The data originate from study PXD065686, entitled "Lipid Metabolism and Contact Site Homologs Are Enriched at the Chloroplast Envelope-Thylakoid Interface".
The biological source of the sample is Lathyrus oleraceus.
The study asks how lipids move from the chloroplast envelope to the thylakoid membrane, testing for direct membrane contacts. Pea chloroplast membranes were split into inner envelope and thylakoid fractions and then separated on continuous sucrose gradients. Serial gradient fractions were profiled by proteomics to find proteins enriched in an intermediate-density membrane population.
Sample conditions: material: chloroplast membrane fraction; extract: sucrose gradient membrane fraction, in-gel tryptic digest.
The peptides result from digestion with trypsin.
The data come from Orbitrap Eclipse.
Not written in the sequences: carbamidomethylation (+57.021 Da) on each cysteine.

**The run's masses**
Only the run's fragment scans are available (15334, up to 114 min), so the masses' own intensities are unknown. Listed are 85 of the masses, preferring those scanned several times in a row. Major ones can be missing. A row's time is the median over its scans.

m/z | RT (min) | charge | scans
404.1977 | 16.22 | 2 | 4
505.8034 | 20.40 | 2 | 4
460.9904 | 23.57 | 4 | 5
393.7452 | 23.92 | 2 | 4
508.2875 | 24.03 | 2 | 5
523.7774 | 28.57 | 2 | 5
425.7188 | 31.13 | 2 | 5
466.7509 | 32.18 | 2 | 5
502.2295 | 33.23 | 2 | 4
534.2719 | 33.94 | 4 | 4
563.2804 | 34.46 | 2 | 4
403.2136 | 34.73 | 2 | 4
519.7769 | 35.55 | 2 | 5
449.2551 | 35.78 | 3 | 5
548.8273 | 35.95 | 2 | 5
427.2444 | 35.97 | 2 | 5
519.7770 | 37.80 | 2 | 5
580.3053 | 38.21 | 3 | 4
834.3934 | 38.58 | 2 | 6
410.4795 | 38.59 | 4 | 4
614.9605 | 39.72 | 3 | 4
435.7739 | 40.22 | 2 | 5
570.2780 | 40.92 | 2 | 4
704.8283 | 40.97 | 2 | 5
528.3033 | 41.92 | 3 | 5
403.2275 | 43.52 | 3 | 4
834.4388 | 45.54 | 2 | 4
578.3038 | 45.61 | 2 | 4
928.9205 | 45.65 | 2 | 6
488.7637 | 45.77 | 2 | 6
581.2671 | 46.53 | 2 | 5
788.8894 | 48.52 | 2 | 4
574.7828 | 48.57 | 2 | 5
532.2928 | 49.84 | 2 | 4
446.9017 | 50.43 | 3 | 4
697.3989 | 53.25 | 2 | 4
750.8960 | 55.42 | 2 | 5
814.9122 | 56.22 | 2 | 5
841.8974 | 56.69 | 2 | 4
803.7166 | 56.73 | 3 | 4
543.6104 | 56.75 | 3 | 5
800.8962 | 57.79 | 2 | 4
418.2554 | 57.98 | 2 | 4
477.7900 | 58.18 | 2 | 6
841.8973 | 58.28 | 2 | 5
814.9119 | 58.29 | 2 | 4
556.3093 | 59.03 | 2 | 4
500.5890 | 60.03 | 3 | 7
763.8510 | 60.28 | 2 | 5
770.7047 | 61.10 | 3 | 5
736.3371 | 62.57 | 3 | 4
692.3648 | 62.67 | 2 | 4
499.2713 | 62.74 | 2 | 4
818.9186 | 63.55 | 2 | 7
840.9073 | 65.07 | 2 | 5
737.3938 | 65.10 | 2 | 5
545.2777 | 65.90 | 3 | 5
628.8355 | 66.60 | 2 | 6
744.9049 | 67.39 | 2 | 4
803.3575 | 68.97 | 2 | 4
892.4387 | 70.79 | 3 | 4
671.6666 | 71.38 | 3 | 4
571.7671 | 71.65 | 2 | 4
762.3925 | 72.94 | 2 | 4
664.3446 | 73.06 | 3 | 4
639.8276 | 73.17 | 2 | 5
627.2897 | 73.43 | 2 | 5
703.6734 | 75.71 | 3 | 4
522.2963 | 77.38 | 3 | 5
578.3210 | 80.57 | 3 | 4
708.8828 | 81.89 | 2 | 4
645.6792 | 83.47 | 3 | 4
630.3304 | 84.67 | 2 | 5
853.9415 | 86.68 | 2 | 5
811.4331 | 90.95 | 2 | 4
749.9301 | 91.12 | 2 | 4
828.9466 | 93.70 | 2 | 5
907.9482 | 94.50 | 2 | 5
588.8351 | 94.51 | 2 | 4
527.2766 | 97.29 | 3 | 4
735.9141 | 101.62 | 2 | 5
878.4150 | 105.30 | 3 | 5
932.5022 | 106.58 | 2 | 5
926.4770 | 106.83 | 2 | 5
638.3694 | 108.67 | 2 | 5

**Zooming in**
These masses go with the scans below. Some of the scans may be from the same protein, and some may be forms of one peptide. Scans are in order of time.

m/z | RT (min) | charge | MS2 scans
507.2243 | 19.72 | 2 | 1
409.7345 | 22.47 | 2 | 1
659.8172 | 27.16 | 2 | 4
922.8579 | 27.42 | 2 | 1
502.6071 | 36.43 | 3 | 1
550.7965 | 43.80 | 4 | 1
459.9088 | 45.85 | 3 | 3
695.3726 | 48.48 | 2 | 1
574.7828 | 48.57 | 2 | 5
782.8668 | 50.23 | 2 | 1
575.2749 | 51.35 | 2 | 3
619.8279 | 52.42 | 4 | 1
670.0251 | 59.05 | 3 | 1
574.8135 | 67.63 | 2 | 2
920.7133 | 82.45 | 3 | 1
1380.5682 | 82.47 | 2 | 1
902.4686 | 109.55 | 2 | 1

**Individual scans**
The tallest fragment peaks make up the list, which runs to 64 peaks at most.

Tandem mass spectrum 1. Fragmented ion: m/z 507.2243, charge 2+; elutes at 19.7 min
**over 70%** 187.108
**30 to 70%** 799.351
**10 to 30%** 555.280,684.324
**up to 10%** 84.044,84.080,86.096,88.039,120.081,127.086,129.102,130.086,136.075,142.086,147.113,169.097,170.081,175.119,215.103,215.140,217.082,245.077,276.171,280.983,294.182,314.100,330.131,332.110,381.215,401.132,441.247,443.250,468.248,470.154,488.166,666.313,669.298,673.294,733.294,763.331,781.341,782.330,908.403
Rank 1: DVDESSSFK
Chance of being right: 0.99
Close rivals: none in contention
Marked peaks: imm E-H2O 84.044, imm K-NH3 84.080, a_1 88.039, imm F 120.081, y_1-H2O 129.102, y_1-NH3 130.086, y_1 147.113, a_2 187.108, b_2 215.103, int ES 217.082, int DE 245.077, y_2-H2O 276.171, y_2 294.182, int DES-H2O 314.100, b_3 330.131, int DES 332.110, y_3 381.215, y_4 468.248, y_5 555.280, y_6-H2O 666.313, y_6 684.324, y_7-H2O 781.341, y_7-NH3 782.330, y_7 799.351

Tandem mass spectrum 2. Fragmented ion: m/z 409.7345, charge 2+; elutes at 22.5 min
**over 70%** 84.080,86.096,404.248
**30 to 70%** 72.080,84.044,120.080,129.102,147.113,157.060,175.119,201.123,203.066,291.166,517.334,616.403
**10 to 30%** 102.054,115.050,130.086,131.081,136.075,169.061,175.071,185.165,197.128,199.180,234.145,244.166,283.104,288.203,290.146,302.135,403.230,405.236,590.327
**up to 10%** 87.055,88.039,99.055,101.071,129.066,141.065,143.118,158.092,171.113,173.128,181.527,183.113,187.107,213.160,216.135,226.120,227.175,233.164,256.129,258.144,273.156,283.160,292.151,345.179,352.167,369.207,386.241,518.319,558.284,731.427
Rank 1: SDVILGSK
Chance of being right: 0.99
Close rivals: none in contention
Marked peaks: imm V 72.080, imm K-NH3 84.080, imm L/I 86.096, imm D 88.039, y_1-H2O 129.102, y_1-NH3 130.086, int LG-CO 143.118, y_1 147.113, int LG 171.113, a_2 175.071, int VI-CO 185.165, int IL-CO 199.180, b_2 203.066, int VI 213.160, y_2-H2O 216.135, int IL 227.175, y_2 234.145, int LGS 258.144, y_3-H2O 273.156, y_3 291.166, b_3 302.135, y_4-H2O 386.241, y_4 404.248, y_5 517.334, y_6 616.403, y_7 731.427

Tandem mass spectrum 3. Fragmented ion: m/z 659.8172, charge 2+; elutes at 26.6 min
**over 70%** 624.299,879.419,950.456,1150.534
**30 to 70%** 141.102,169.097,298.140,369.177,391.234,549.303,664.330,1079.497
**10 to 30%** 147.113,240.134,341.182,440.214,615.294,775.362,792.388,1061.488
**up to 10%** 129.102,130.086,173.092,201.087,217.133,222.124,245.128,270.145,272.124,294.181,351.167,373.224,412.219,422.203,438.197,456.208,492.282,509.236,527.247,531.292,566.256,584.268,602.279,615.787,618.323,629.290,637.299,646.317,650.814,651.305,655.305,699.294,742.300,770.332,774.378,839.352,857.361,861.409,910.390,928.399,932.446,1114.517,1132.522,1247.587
Rank 1: APAEASQN[Deamidated]GTPFK
Chance of being right: 0.99
Close rivals: none in contention
Marked peaks: y_1-H2O 129.102, y_1-NH3 130.086, a_2 141.102, y_1 147.113, b_2 169.097, int AE-CO 173.092, int AE 201.087, int PF-CO 217.133, b_3-H2O 222.124, b_3 240.134, int PF 245.128, int AEA 272.124, y_2 294.181, int PAE 298.140, a_4 341.182, b_4-H2O 351.167, b_4 369.177, y_3-H2O 373.224, y_3 391.234, a_5 412.219, b_5-H2O 422.203, b_5 440.214, int PAEAS 456.208, y_4 492.282, b_6-H2O 509.236, b_6 527.247, y_5-H2O 531.292, y_5 549.303, int PAEASQ 584.268, y_12-H2O²⁺ 615.294, y_12-NH3²⁺ 615.787, y_12²⁺ 624.299, b_7-H2O 637.299, y_6-H2O 646.317, precursor-H2O²⁺ 650.814, precursor-NH3²⁺ 651.305, b_7 655.305, y_6 664.330, b_8 770.332, y_7-H2O 774.378, y_7-NH3 775.362, y_7 792.388, y_8-H2O 861.409, y_8 879.419, b_10-H2O 910.390, b_10 928.399, y_9-H2O 932.446, y_9 950.456, y_10-H2O 1061.488, y_10 1079.497, y_11-H2O 1132.522, y_11 1150.534, y_12 1247.587

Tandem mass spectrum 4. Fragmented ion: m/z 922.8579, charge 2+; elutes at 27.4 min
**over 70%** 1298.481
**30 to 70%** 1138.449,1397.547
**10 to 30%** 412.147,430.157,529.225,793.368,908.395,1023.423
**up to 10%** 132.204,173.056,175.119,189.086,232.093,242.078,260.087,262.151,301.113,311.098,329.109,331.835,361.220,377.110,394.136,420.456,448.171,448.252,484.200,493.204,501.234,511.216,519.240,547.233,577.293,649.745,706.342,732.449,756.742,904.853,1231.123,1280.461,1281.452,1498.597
Rank 1: no reliable match

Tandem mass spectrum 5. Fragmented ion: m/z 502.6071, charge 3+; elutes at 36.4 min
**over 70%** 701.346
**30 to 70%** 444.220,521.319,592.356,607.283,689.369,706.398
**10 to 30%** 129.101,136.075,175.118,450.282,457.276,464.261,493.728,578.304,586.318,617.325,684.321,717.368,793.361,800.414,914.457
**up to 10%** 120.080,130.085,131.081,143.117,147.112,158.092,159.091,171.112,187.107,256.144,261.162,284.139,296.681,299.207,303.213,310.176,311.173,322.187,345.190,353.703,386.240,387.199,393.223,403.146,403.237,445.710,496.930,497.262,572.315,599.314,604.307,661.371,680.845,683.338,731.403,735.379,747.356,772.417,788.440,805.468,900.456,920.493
Rank 1: KGISAEDVNAAFRK
Chance of being right: 0.99
Close rivals: none in contention
Marked peaks: imm F 120.080, y_1-H2O 129.101, y_1-NH3 130.085, int GI-CO 143.117, y_1 147.112, int GI 171.112, y_4²⁺ 261.162, y_5²⁺ 296.681, b_3 299.207, y_2 303.213, y_6-NH3²⁺ 345.190, y_6²⁺ 353.703, b_4 386.240, int SAED 403.146, y_7²⁺ 403.237, y_3 450.282, b_5 457.276, precursor-NH3³⁺ 496.930, precursor-NH3³⁺ isotope 497.262, y_4 521.319, b_6 586.318, y_5 592.356, y_11²⁺ 604.307, y_13-NH3²⁺ 680.845, b_7-H2O 683.338, b_7-NH3 684.321, b_7 701.346, y_6 706.398, a_8 772.417, y_7-NH3 788.440, b_8 800.414, y_7 805.468, b_9 914.457, y_8 920.493
Another precursor seems to contribute: KVASSGSPWYGPDR (3+, m/z 502.92): y_1 175.118, y_3 387.199, y_4 444.220, y_5 607.283, b_7 617.325, y_6 793.361, b_9 900.456

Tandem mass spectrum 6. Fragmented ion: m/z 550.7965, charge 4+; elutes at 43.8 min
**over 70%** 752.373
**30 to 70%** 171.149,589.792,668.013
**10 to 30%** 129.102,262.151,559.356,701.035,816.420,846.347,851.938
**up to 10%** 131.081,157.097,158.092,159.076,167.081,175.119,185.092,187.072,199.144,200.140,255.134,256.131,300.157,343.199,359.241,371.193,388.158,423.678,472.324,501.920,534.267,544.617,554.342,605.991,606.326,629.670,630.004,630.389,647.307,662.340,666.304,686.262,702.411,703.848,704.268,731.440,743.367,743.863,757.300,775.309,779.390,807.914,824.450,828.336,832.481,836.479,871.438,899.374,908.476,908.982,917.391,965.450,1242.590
Rank 1: no reliable match

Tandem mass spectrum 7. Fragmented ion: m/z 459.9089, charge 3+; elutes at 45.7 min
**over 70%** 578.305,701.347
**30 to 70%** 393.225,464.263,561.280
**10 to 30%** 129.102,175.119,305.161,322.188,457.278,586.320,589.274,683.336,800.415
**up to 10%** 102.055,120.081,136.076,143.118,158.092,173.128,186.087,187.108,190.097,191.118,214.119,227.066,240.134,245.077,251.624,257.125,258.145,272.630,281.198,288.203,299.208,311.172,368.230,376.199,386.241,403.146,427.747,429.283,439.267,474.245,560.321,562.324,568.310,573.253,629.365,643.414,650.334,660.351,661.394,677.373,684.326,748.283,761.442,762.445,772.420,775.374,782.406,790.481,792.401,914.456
Relative to scan 5, this peptide measures about 128.09 Da lighter. Recurring here: scan 5's b_3, b_4, b_5, b_6, b_7, b_8 and b_9. Shifted by that mass: that scan's y_2 to 175.119 (y_1 here), y_3 to 322.188 (y_2 here), y_4 to 393.225 (y_3 here), y_5 to 464.263 (y_4 here), y_6 to 578.305 (y_5 here).
Rank 1: KGISAEDVNAAFR
Chance of being right: 0.99
Close rivals: none in contention
Marked peaks: imm E 102.055, imm F 120.081, y_1-NH3 158.092, y_1 175.119, int NA 186.087, int VN 214.119, int ED-H2O 227.066, int GIS-H2O 240.134, int ED 245.077, int NAA 257.125, int GIS 258.145, b_3-H2O 281.198, b_3 299.208, y_2-NH3 305.161, y_2 322.188, b_4-H2O 368.230, y_3-NH3 376.199, b_4 386.241, y_3 393.225, int SAED 403.146, a_5 429.283, b_5-H2O 439.267, b_5 457.278, y_4 464.263, y_5-NH3 561.280, b_6-H2O 568.310, y_5 578.305, b_6 586.320, y_6-NH3 660.351, y_6 677.373, b_7-H2O 683.336, b_7-NH3 684.326, b_7 701.347, a_8 772.420, y_7-NH3 775.374, b_8-H2O 782.406, y_7 792.401, b_8 800.415, b_9 914.456

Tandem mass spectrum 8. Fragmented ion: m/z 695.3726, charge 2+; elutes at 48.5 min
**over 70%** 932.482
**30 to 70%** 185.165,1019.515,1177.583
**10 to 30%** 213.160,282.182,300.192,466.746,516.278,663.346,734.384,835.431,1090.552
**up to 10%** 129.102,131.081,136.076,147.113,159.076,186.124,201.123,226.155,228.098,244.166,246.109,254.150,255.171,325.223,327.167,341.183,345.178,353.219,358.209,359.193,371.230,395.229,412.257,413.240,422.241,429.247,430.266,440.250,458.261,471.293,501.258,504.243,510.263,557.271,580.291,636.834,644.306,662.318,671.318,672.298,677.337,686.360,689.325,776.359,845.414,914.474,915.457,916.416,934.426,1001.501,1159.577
Rank 1: VLSASPTAFSANPK
Chance of being right: 0.99
Close rivals: none in contention
Marked peaks: y_1-H2O 129.102, int SA-CO 131.081, y_1 147.113, int SA 159.076, a_2 185.165, int LS 201.123, b_2 213.160, y_2-H2O 226.155, int SAS-H2O 228.098, y_2 244.166, int SAS 246.109, b_3-H2O 282.182, b_3 300.192, y_3-NH3 341.183, b_4-H2O 353.219, y_3 358.209, int LSAS 359.193, b_4 371.230, y_4 429.247, a_5 430.266, b_5-H2O 440.250, b_5 458.261, y_9²⁺ 466.746, y_10-H2O²⁺ 501.258, int PTAFS 504.243, y_10²⁺ 510.263, y_5 516.278, y_12-H2O²⁺ 580.291, y_13-H2O²⁺ 636.834, y_6 663.346, y_7 734.384, y_8 835.431, y_9-H2O 914.474, y_9-NH3 915.457, y_9 932.482, y_10-H2O 1001.501, y_10 1019.515, y_11 1090.552, y_12-H2O 1159.577, y_12 1177.583

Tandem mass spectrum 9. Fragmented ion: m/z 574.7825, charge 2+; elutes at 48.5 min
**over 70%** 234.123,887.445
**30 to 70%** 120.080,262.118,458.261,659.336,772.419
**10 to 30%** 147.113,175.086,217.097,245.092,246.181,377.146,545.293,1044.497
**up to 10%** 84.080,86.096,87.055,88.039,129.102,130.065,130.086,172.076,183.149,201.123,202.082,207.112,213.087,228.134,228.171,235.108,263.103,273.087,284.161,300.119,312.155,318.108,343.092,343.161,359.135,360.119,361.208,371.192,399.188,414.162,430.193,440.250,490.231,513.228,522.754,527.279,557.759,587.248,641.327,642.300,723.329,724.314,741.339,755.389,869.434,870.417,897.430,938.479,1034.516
Rank 1: NFDLNSPDVK
Chance of being right: 0.99
Close rivals: none in contention
Marked peaks: imm K-NH3 84.080, imm L/I 86.096, a_1 87.055, imm D 88.039, imm F 120.080, y_1-H2O 129.102, y_1-NH3 130.086, y_1 147.113, int NS 202.082, int PD 213.087, int LN 228.134, y_2-H2O 228.171, a_2 234.123, int FD-CO 235.108, b_2-NH3 245.092, y_2 246.181, b_2 262.118, int FD 263.103, int SPD 300.119, int PDV 312.155, int DLN 343.161, b_3-H2O 359.135, b_3-NH3 360.119, y_3 361.208, b_3 377.146, int SPDV 399.188, int NSPD 414.162, int DLNS 430.193, y_4-H2O 440.250, y_4 458.261, b_4 490.231, y_5-H2O 527.279, y_5 545.293, b_5-NH3 587.248, y_6-H2O 641.327, y_6 659.336, y_7-NH3 755.389, y_7 772.419, y_8-H2O 869.434, y_8-NH3 870.417, y_8 887.445, y_9 1034.516

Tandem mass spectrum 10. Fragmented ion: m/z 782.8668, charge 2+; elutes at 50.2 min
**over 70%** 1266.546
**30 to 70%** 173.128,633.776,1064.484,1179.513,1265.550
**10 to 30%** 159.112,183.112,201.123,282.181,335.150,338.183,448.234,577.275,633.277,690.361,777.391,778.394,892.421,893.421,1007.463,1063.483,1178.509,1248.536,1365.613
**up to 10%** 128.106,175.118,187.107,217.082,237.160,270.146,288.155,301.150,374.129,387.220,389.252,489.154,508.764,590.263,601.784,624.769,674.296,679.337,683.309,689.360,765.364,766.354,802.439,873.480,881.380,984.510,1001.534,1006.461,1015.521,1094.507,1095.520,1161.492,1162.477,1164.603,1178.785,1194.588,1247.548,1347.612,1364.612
Rank 1: unassigned

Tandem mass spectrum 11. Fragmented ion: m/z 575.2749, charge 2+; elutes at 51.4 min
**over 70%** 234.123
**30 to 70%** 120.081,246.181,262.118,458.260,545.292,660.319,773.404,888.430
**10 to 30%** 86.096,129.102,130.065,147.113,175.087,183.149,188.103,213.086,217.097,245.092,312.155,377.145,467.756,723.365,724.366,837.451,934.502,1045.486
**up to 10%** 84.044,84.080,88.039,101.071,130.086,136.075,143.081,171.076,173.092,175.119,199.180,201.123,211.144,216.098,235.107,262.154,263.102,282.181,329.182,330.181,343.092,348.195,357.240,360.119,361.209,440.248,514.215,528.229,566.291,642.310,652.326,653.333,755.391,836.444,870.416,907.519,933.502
Against scan 9, the neutral mass is about 0.98 Da heavier. Recurring here: scan 9's b_2, b_3, y_1, y_2, y_3, y_4 and y_5. Shifted by that mass: that scan's y_6 to 660.319, y_7 to 773.404, y_8 to 888.430.
Rank 1: NFDLN[Deamidated]SPDVK
Chance of being right: 0.99
Close rivals: none in contention
Marked peaks: imm K-NH3 84.080, imm L/I 86.096, imm D 88.039, imm F 120.081, y_1-H2O 129.102, y_1-NH3 130.086, y_1 147.113, int PD 213.086, a_2 234.123, int FD-CO 235.107, b_2-NH3 245.092, y_2 246.181, b_2 262.118, int FD 263.102, int PDV 312.155, b_3-NH3 360.119, y_3 361.209, b_3 377.145, y_4-H2O 440.248, y_4 458.260, y_5 545.292, y_6-H2O 642.310, y_6 660.319, y_7-H2O 755.391, y_7 773.404, y_8-H2O 870.416, y_8 888.430

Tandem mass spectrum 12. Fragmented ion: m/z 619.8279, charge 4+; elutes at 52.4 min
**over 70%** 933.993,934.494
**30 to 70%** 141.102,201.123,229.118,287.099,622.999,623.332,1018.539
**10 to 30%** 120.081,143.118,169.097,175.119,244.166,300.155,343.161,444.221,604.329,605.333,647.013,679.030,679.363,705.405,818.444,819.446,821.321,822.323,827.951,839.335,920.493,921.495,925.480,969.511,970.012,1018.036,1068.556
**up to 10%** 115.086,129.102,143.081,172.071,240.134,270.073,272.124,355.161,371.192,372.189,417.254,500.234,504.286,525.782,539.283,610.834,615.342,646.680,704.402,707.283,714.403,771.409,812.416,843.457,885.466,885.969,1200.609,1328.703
Rank 1: VEAAAPAPDINVKEEVEVKNEPK
Chance of being right: 0.99
Close rivals: none in contention
Marked peaks: y_1-H2O 129.102, a_2 201.123, b_2 229.118, int AAP 240.134, y_2 244.166, int EAA 272.124, b_3 300.155, int DIN 343.161, b_4 371.192, int KNE 372.189, b_6 539.283, y_5 615.342, y_16³⁺ 622.999, y_16³⁺ isotope 623.332, y_17³⁺ 646.680, y_17³⁺ isotope 647.013, y_18³⁺ 679.030, y_18³⁺ isotope 679.363, y_13²⁺ 771.409, y_14-NH3²⁺ 819.446, y_14²⁺ 827.951, y_7 843.457, y_15²⁺ 885.466, y_15²⁺ isotope 885.969, y_16-NH3²⁺ 925.480, y_16²⁺ 933.993, y_16²⁺ isotope 934.494, y_17²⁺ 969.511, y_17²⁺ isotope 970.012, y_18²⁺ 1018.036, y_18²⁺ isotope 1018.539, y_10 1200.609, y_11 1328.703

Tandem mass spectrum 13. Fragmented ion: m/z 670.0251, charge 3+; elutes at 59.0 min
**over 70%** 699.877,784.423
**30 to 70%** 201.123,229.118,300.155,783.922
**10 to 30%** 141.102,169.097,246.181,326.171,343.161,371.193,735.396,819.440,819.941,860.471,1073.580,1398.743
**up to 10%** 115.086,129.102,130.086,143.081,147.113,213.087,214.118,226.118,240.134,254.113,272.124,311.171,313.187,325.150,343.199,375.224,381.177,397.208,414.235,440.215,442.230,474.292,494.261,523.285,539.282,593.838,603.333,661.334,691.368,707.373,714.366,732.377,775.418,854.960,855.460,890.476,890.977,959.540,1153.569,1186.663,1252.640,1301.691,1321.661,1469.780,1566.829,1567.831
Relative to scan 12, this peptide measures about 468.23 Da lighter. The peaks in common include scan 12's b_2, b_3, b_4 and b_6. Shifted by that mass, divided by the ion's charge: that scan's y_5 to 147.113 (y_1 here), y_7 to 375.224 (y_3 here), y_10 to 732.377 (y_6 here), y_11 to 860.471 (y_7 here), y_14²⁺ to 593.838 (y_10²⁺ here).
Rank 1: VEAAAPAPDINVKEEVEVK
Chance of being right: 0.99
Close rivals: none in contention
Marked peaks: int AA-CO 115.086, y_1-H2O 129.102, y_1-NH3 130.086, int AP-CO 141.102, int AA 143.081, y_1 147.113, int AP 169.097, a_2 201.123, int PD 213.087, int NV 214.118, b_2 229.118, int AAP 240.134, y_2 246.181, int EAA-H2O 254.113, int EAA 272.124, b_3 300.155, int AAAP 311.171, int PDI 326.171, int DIN 343.161, a_4 343.199, b_4 371.193, y_3 375.224, int PAPD 381.177, int APDI 397.208, a_5 414.235, int PDIN 440.215, b_5 442.230, y_4 474.292, int PAPDI 494.261, b_6 539.282, y_10²⁺ 593.838, y_5 603.333, y_12-NH3²⁺ 691.368, y_12²⁺ 699.877, b_8 707.373, y_6-H2O 714.366, y_6 732.377, y_13²⁺ 735.396, y_14²⁺ 783.922, y_14²⁺ isotope 784.423, y_15²⁺ 819.440, y_15²⁺ isotope 819.941, y_16²⁺ 854.960, y_16²⁺ isotope 855.460, y_7 860.471, y_17²⁺ 890.476, y_17²⁺ isotope 890.977, y_8 959.540, y_9 1073.580, y_10 1186.663, y_11 1301.691, y_12 1398.743, y_13 1469.780, y_14 1566.829, y_14 isotope 1567.831

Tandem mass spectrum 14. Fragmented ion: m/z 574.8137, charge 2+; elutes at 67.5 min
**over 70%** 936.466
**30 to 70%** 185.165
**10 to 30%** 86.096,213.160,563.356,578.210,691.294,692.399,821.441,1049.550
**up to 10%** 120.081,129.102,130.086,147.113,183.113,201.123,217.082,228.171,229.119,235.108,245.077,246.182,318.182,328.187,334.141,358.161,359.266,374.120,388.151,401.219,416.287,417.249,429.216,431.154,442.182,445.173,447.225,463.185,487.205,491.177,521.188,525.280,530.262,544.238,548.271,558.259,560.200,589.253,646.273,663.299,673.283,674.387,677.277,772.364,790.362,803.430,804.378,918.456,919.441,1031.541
Rank 1: VLDEEFGIVK
Chance of being right: 0.99
Close rivals: none in contention
Marked peaks: imm L/I 86.096, imm F 120.081, y_1-H2O 129.102, y_1-NH3 130.086, y_1 147.113, a_2 185.165, int LD-CO 201.123, b_2 213.160, int DE-CO 217.082, y_2-H2O 228.171, int LD 229.119, int DE 245.077, y_2 246.182, int FGI 318.182, b_3 328.187, int EFG 334.141, int LDE 358.161, y_3 359.266, int DEE 374.120, y_4 416.287, int FGIV 417.249, int EFGI 447.225, int EEFG 463.185, int LDEE 487.205, int DEEF 521.188, y_9²⁺ 525.280, y_5 563.356, y_6-H2O 674.387, y_6 692.399, b_7 790.362, y_7-H2O 803.430, y_7 821.441, y_8-H2O 918.456, y_8-NH3 919.441, y_8 936.466, y_9-H2O 1031.541, y_9 1049.550

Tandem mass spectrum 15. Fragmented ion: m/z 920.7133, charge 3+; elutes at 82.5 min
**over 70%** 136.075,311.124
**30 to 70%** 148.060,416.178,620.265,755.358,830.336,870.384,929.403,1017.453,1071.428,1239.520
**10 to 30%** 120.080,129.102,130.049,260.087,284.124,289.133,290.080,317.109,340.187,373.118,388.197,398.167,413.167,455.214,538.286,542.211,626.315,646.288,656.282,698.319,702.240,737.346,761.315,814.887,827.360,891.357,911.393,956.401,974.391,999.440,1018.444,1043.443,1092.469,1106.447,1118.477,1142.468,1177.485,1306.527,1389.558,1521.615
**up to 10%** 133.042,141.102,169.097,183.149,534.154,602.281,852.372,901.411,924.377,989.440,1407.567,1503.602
Rank 1: VGSGDPLEDFCETNPADEECKVYE
Chance of being right: 0.99
Close rivals: none in contention
Marked peaks: imm F 120.080, a_2 129.102, y_1-H2O 130.049, imm C(cam) 133.042, imm Y 136.075, int PA-CO 141.102, y_1 148.060, int PA 169.097, int SGD 260.087, int PAD 284.124, int CK 289.133, int CE 290.080, y_2 311.124, int GSGD 317.109, int PLE 340.187, b_5-H2O 398.167, int PADE 413.167, b_5 416.178, int DPLE 455.214, int DEEC 534.154, y_4 538.286, int PADEE 542.211, int PLEDF 602.281, y_10²⁺ 620.265, b_7 626.315, y_5 698.319, int PADEEC 702.240, b_8-H2O 737.346, b_8 755.358, y_6 827.360, b_9-H2O 852.372, b_9 870.384, y_7 956.401, b_10-H2O 999.440, b_10 1017.453, y_8 1071.428, y_9 1142.468, b_11 1177.485, y_10 1239.520, b_12 1306.527, b_13-H2O 1389.558, b_13 1407.567, b_14-H2O 1503.602, b_14 1521.615

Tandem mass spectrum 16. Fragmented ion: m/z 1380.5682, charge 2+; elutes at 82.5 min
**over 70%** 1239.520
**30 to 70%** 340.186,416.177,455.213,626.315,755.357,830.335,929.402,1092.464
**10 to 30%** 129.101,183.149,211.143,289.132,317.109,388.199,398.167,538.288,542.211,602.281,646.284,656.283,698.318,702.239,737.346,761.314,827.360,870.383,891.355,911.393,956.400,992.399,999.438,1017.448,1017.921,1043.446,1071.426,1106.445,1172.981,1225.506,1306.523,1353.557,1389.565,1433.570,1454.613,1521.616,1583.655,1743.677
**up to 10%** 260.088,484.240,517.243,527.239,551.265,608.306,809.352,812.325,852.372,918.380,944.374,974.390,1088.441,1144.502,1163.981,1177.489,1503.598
The same neutral mass as scan 15, in a different charge state and at about the same time. The peaks in common include scan 15's b_12, b_14, y_4, y_5, y_6, y_7, y_8 and y_10.
Rank 1: VGSGDPLEDFCETNPADEECKVYE
Chance of being right: 0.98
Close rivals: none in contention
Marked peaks: a_2 129.101, int PL-CO 183.149, int PL 211.143, int SGD 260.088, int CK 289.132, int GSGD 317.109, int PLE 340.186, int CKV 388.199, b_5-H2O 398.167, b_5 416.177, int DPLE 455.213, int ECKV 517.243, y_4 538.288, int PADEE 542.211, int CKVY 551.265, int PLEDF 602.281, b_7-H2O 608.306, b_7 626.315, y_5 698.318, int PADEEC 702.239, b_8-H2O 737.346, b_8 755.357, y_6-H2O 809.352, y_6 827.360, b_9-H2O 852.372, b_9 870.383, y_7 956.400, b_10-H2O 999.438, b_10 1017.448, y_8 1071.426, y_19-H2O²⁺ 1163.981, y_19²⁺ 1172.981, b_11 1177.489, b_22²⁺ 1225.506, y_10 1239.520, b_12 1306.523, y_11 1353.557, b_13-H2O 1389.565, y_12 1454.613, b_14-H2O 1503.598, b_14 1521.616, y_13 1583.655, y_14 1743.677

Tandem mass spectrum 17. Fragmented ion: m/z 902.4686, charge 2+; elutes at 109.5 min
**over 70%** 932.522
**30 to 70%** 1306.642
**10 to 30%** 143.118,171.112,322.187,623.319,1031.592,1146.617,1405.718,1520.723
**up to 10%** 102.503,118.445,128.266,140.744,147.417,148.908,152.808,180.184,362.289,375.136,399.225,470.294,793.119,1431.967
Rank 1: GILDVCDVPLVSVDFR
Chance of being right: 0.99
Close rivals: none in contention
Marked peaks: a_2 143.118, b_2 171.112, y_2 322.187, int DVC 375.136, b_4 399.225, y_5 623.319, y_8 932.522, y_9 1031.592, y_10 1146.617, y_11 1306.642, y_12 1405.718, y_13 1520.723

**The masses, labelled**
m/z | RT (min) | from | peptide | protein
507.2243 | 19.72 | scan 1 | DVDESSSFK | TIC40
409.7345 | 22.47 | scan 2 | SDVILGSK | Dolichyl-diphosphooligosaccharide--protein glycosyltransferase 48 kDa subunit (A0A9D4VS27)
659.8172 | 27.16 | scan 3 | APAEASQN[Deamidated]GTPFK | TIC40
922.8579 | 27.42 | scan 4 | unlabelled | -
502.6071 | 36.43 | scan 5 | KGISAEDVNAAFRK | GAPB
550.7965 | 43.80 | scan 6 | unlabelled | -
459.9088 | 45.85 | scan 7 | KGISAEDVNAAFR | GAPB
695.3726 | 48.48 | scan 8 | VLSASPTAFSANPK | Dolichyl-diphosphooligosaccharide--protein glycosyltransferase 48 kDa subunit (A0A9D4VS27)
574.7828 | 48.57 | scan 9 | NFDLNSPDVK | TIC40
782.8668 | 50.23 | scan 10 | unlabelled | -
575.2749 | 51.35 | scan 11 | NFDLN[Deamidated]SPDVK | TIC40
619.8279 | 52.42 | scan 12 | VEAAAPAPDINVKEEVEVKNEPK | TIC40
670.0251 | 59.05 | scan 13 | VEAAAPAPDINVKEEVEVK | TIC40
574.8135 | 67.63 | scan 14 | VLDEEFGIVK | GAPB
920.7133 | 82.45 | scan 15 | VGSGDPLEDFCETNPADEECKVYE | GAPB
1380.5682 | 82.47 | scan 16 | VGSGDPLEDFCETNPADEECKVYE | GAPB
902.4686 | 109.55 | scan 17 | GILDVCDVPLVSVDFR | GAPB

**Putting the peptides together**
- Scans 1, 3, 9, 11, 12 and 13: 5 peptides of Protein TIC 40, chloroplastic (TIC40, Q8GT66). These scans cover residues 200-222, 245-253, 257-269 and 354-363 of its 436 residues.
- Scans 2 and 8: 2 peptides of Dolichyl-diphosphooligosaccharide--protein glycosyltransferase 48 kDa subunit (KIW84_074332, A0A9D4VS27). These scans cover residues 165-172 and 197-210 of its 433 residues.
- Scans 5, 7, 14, 15, 16 and 17: 5 peptides of Glyceraldehyde-3-phosphate dehydrogenase B, chloroplastic (GAPB, P12859). These scans cover residues 250-259, 338-351, 359-374 and 428-451 of its 451 residues.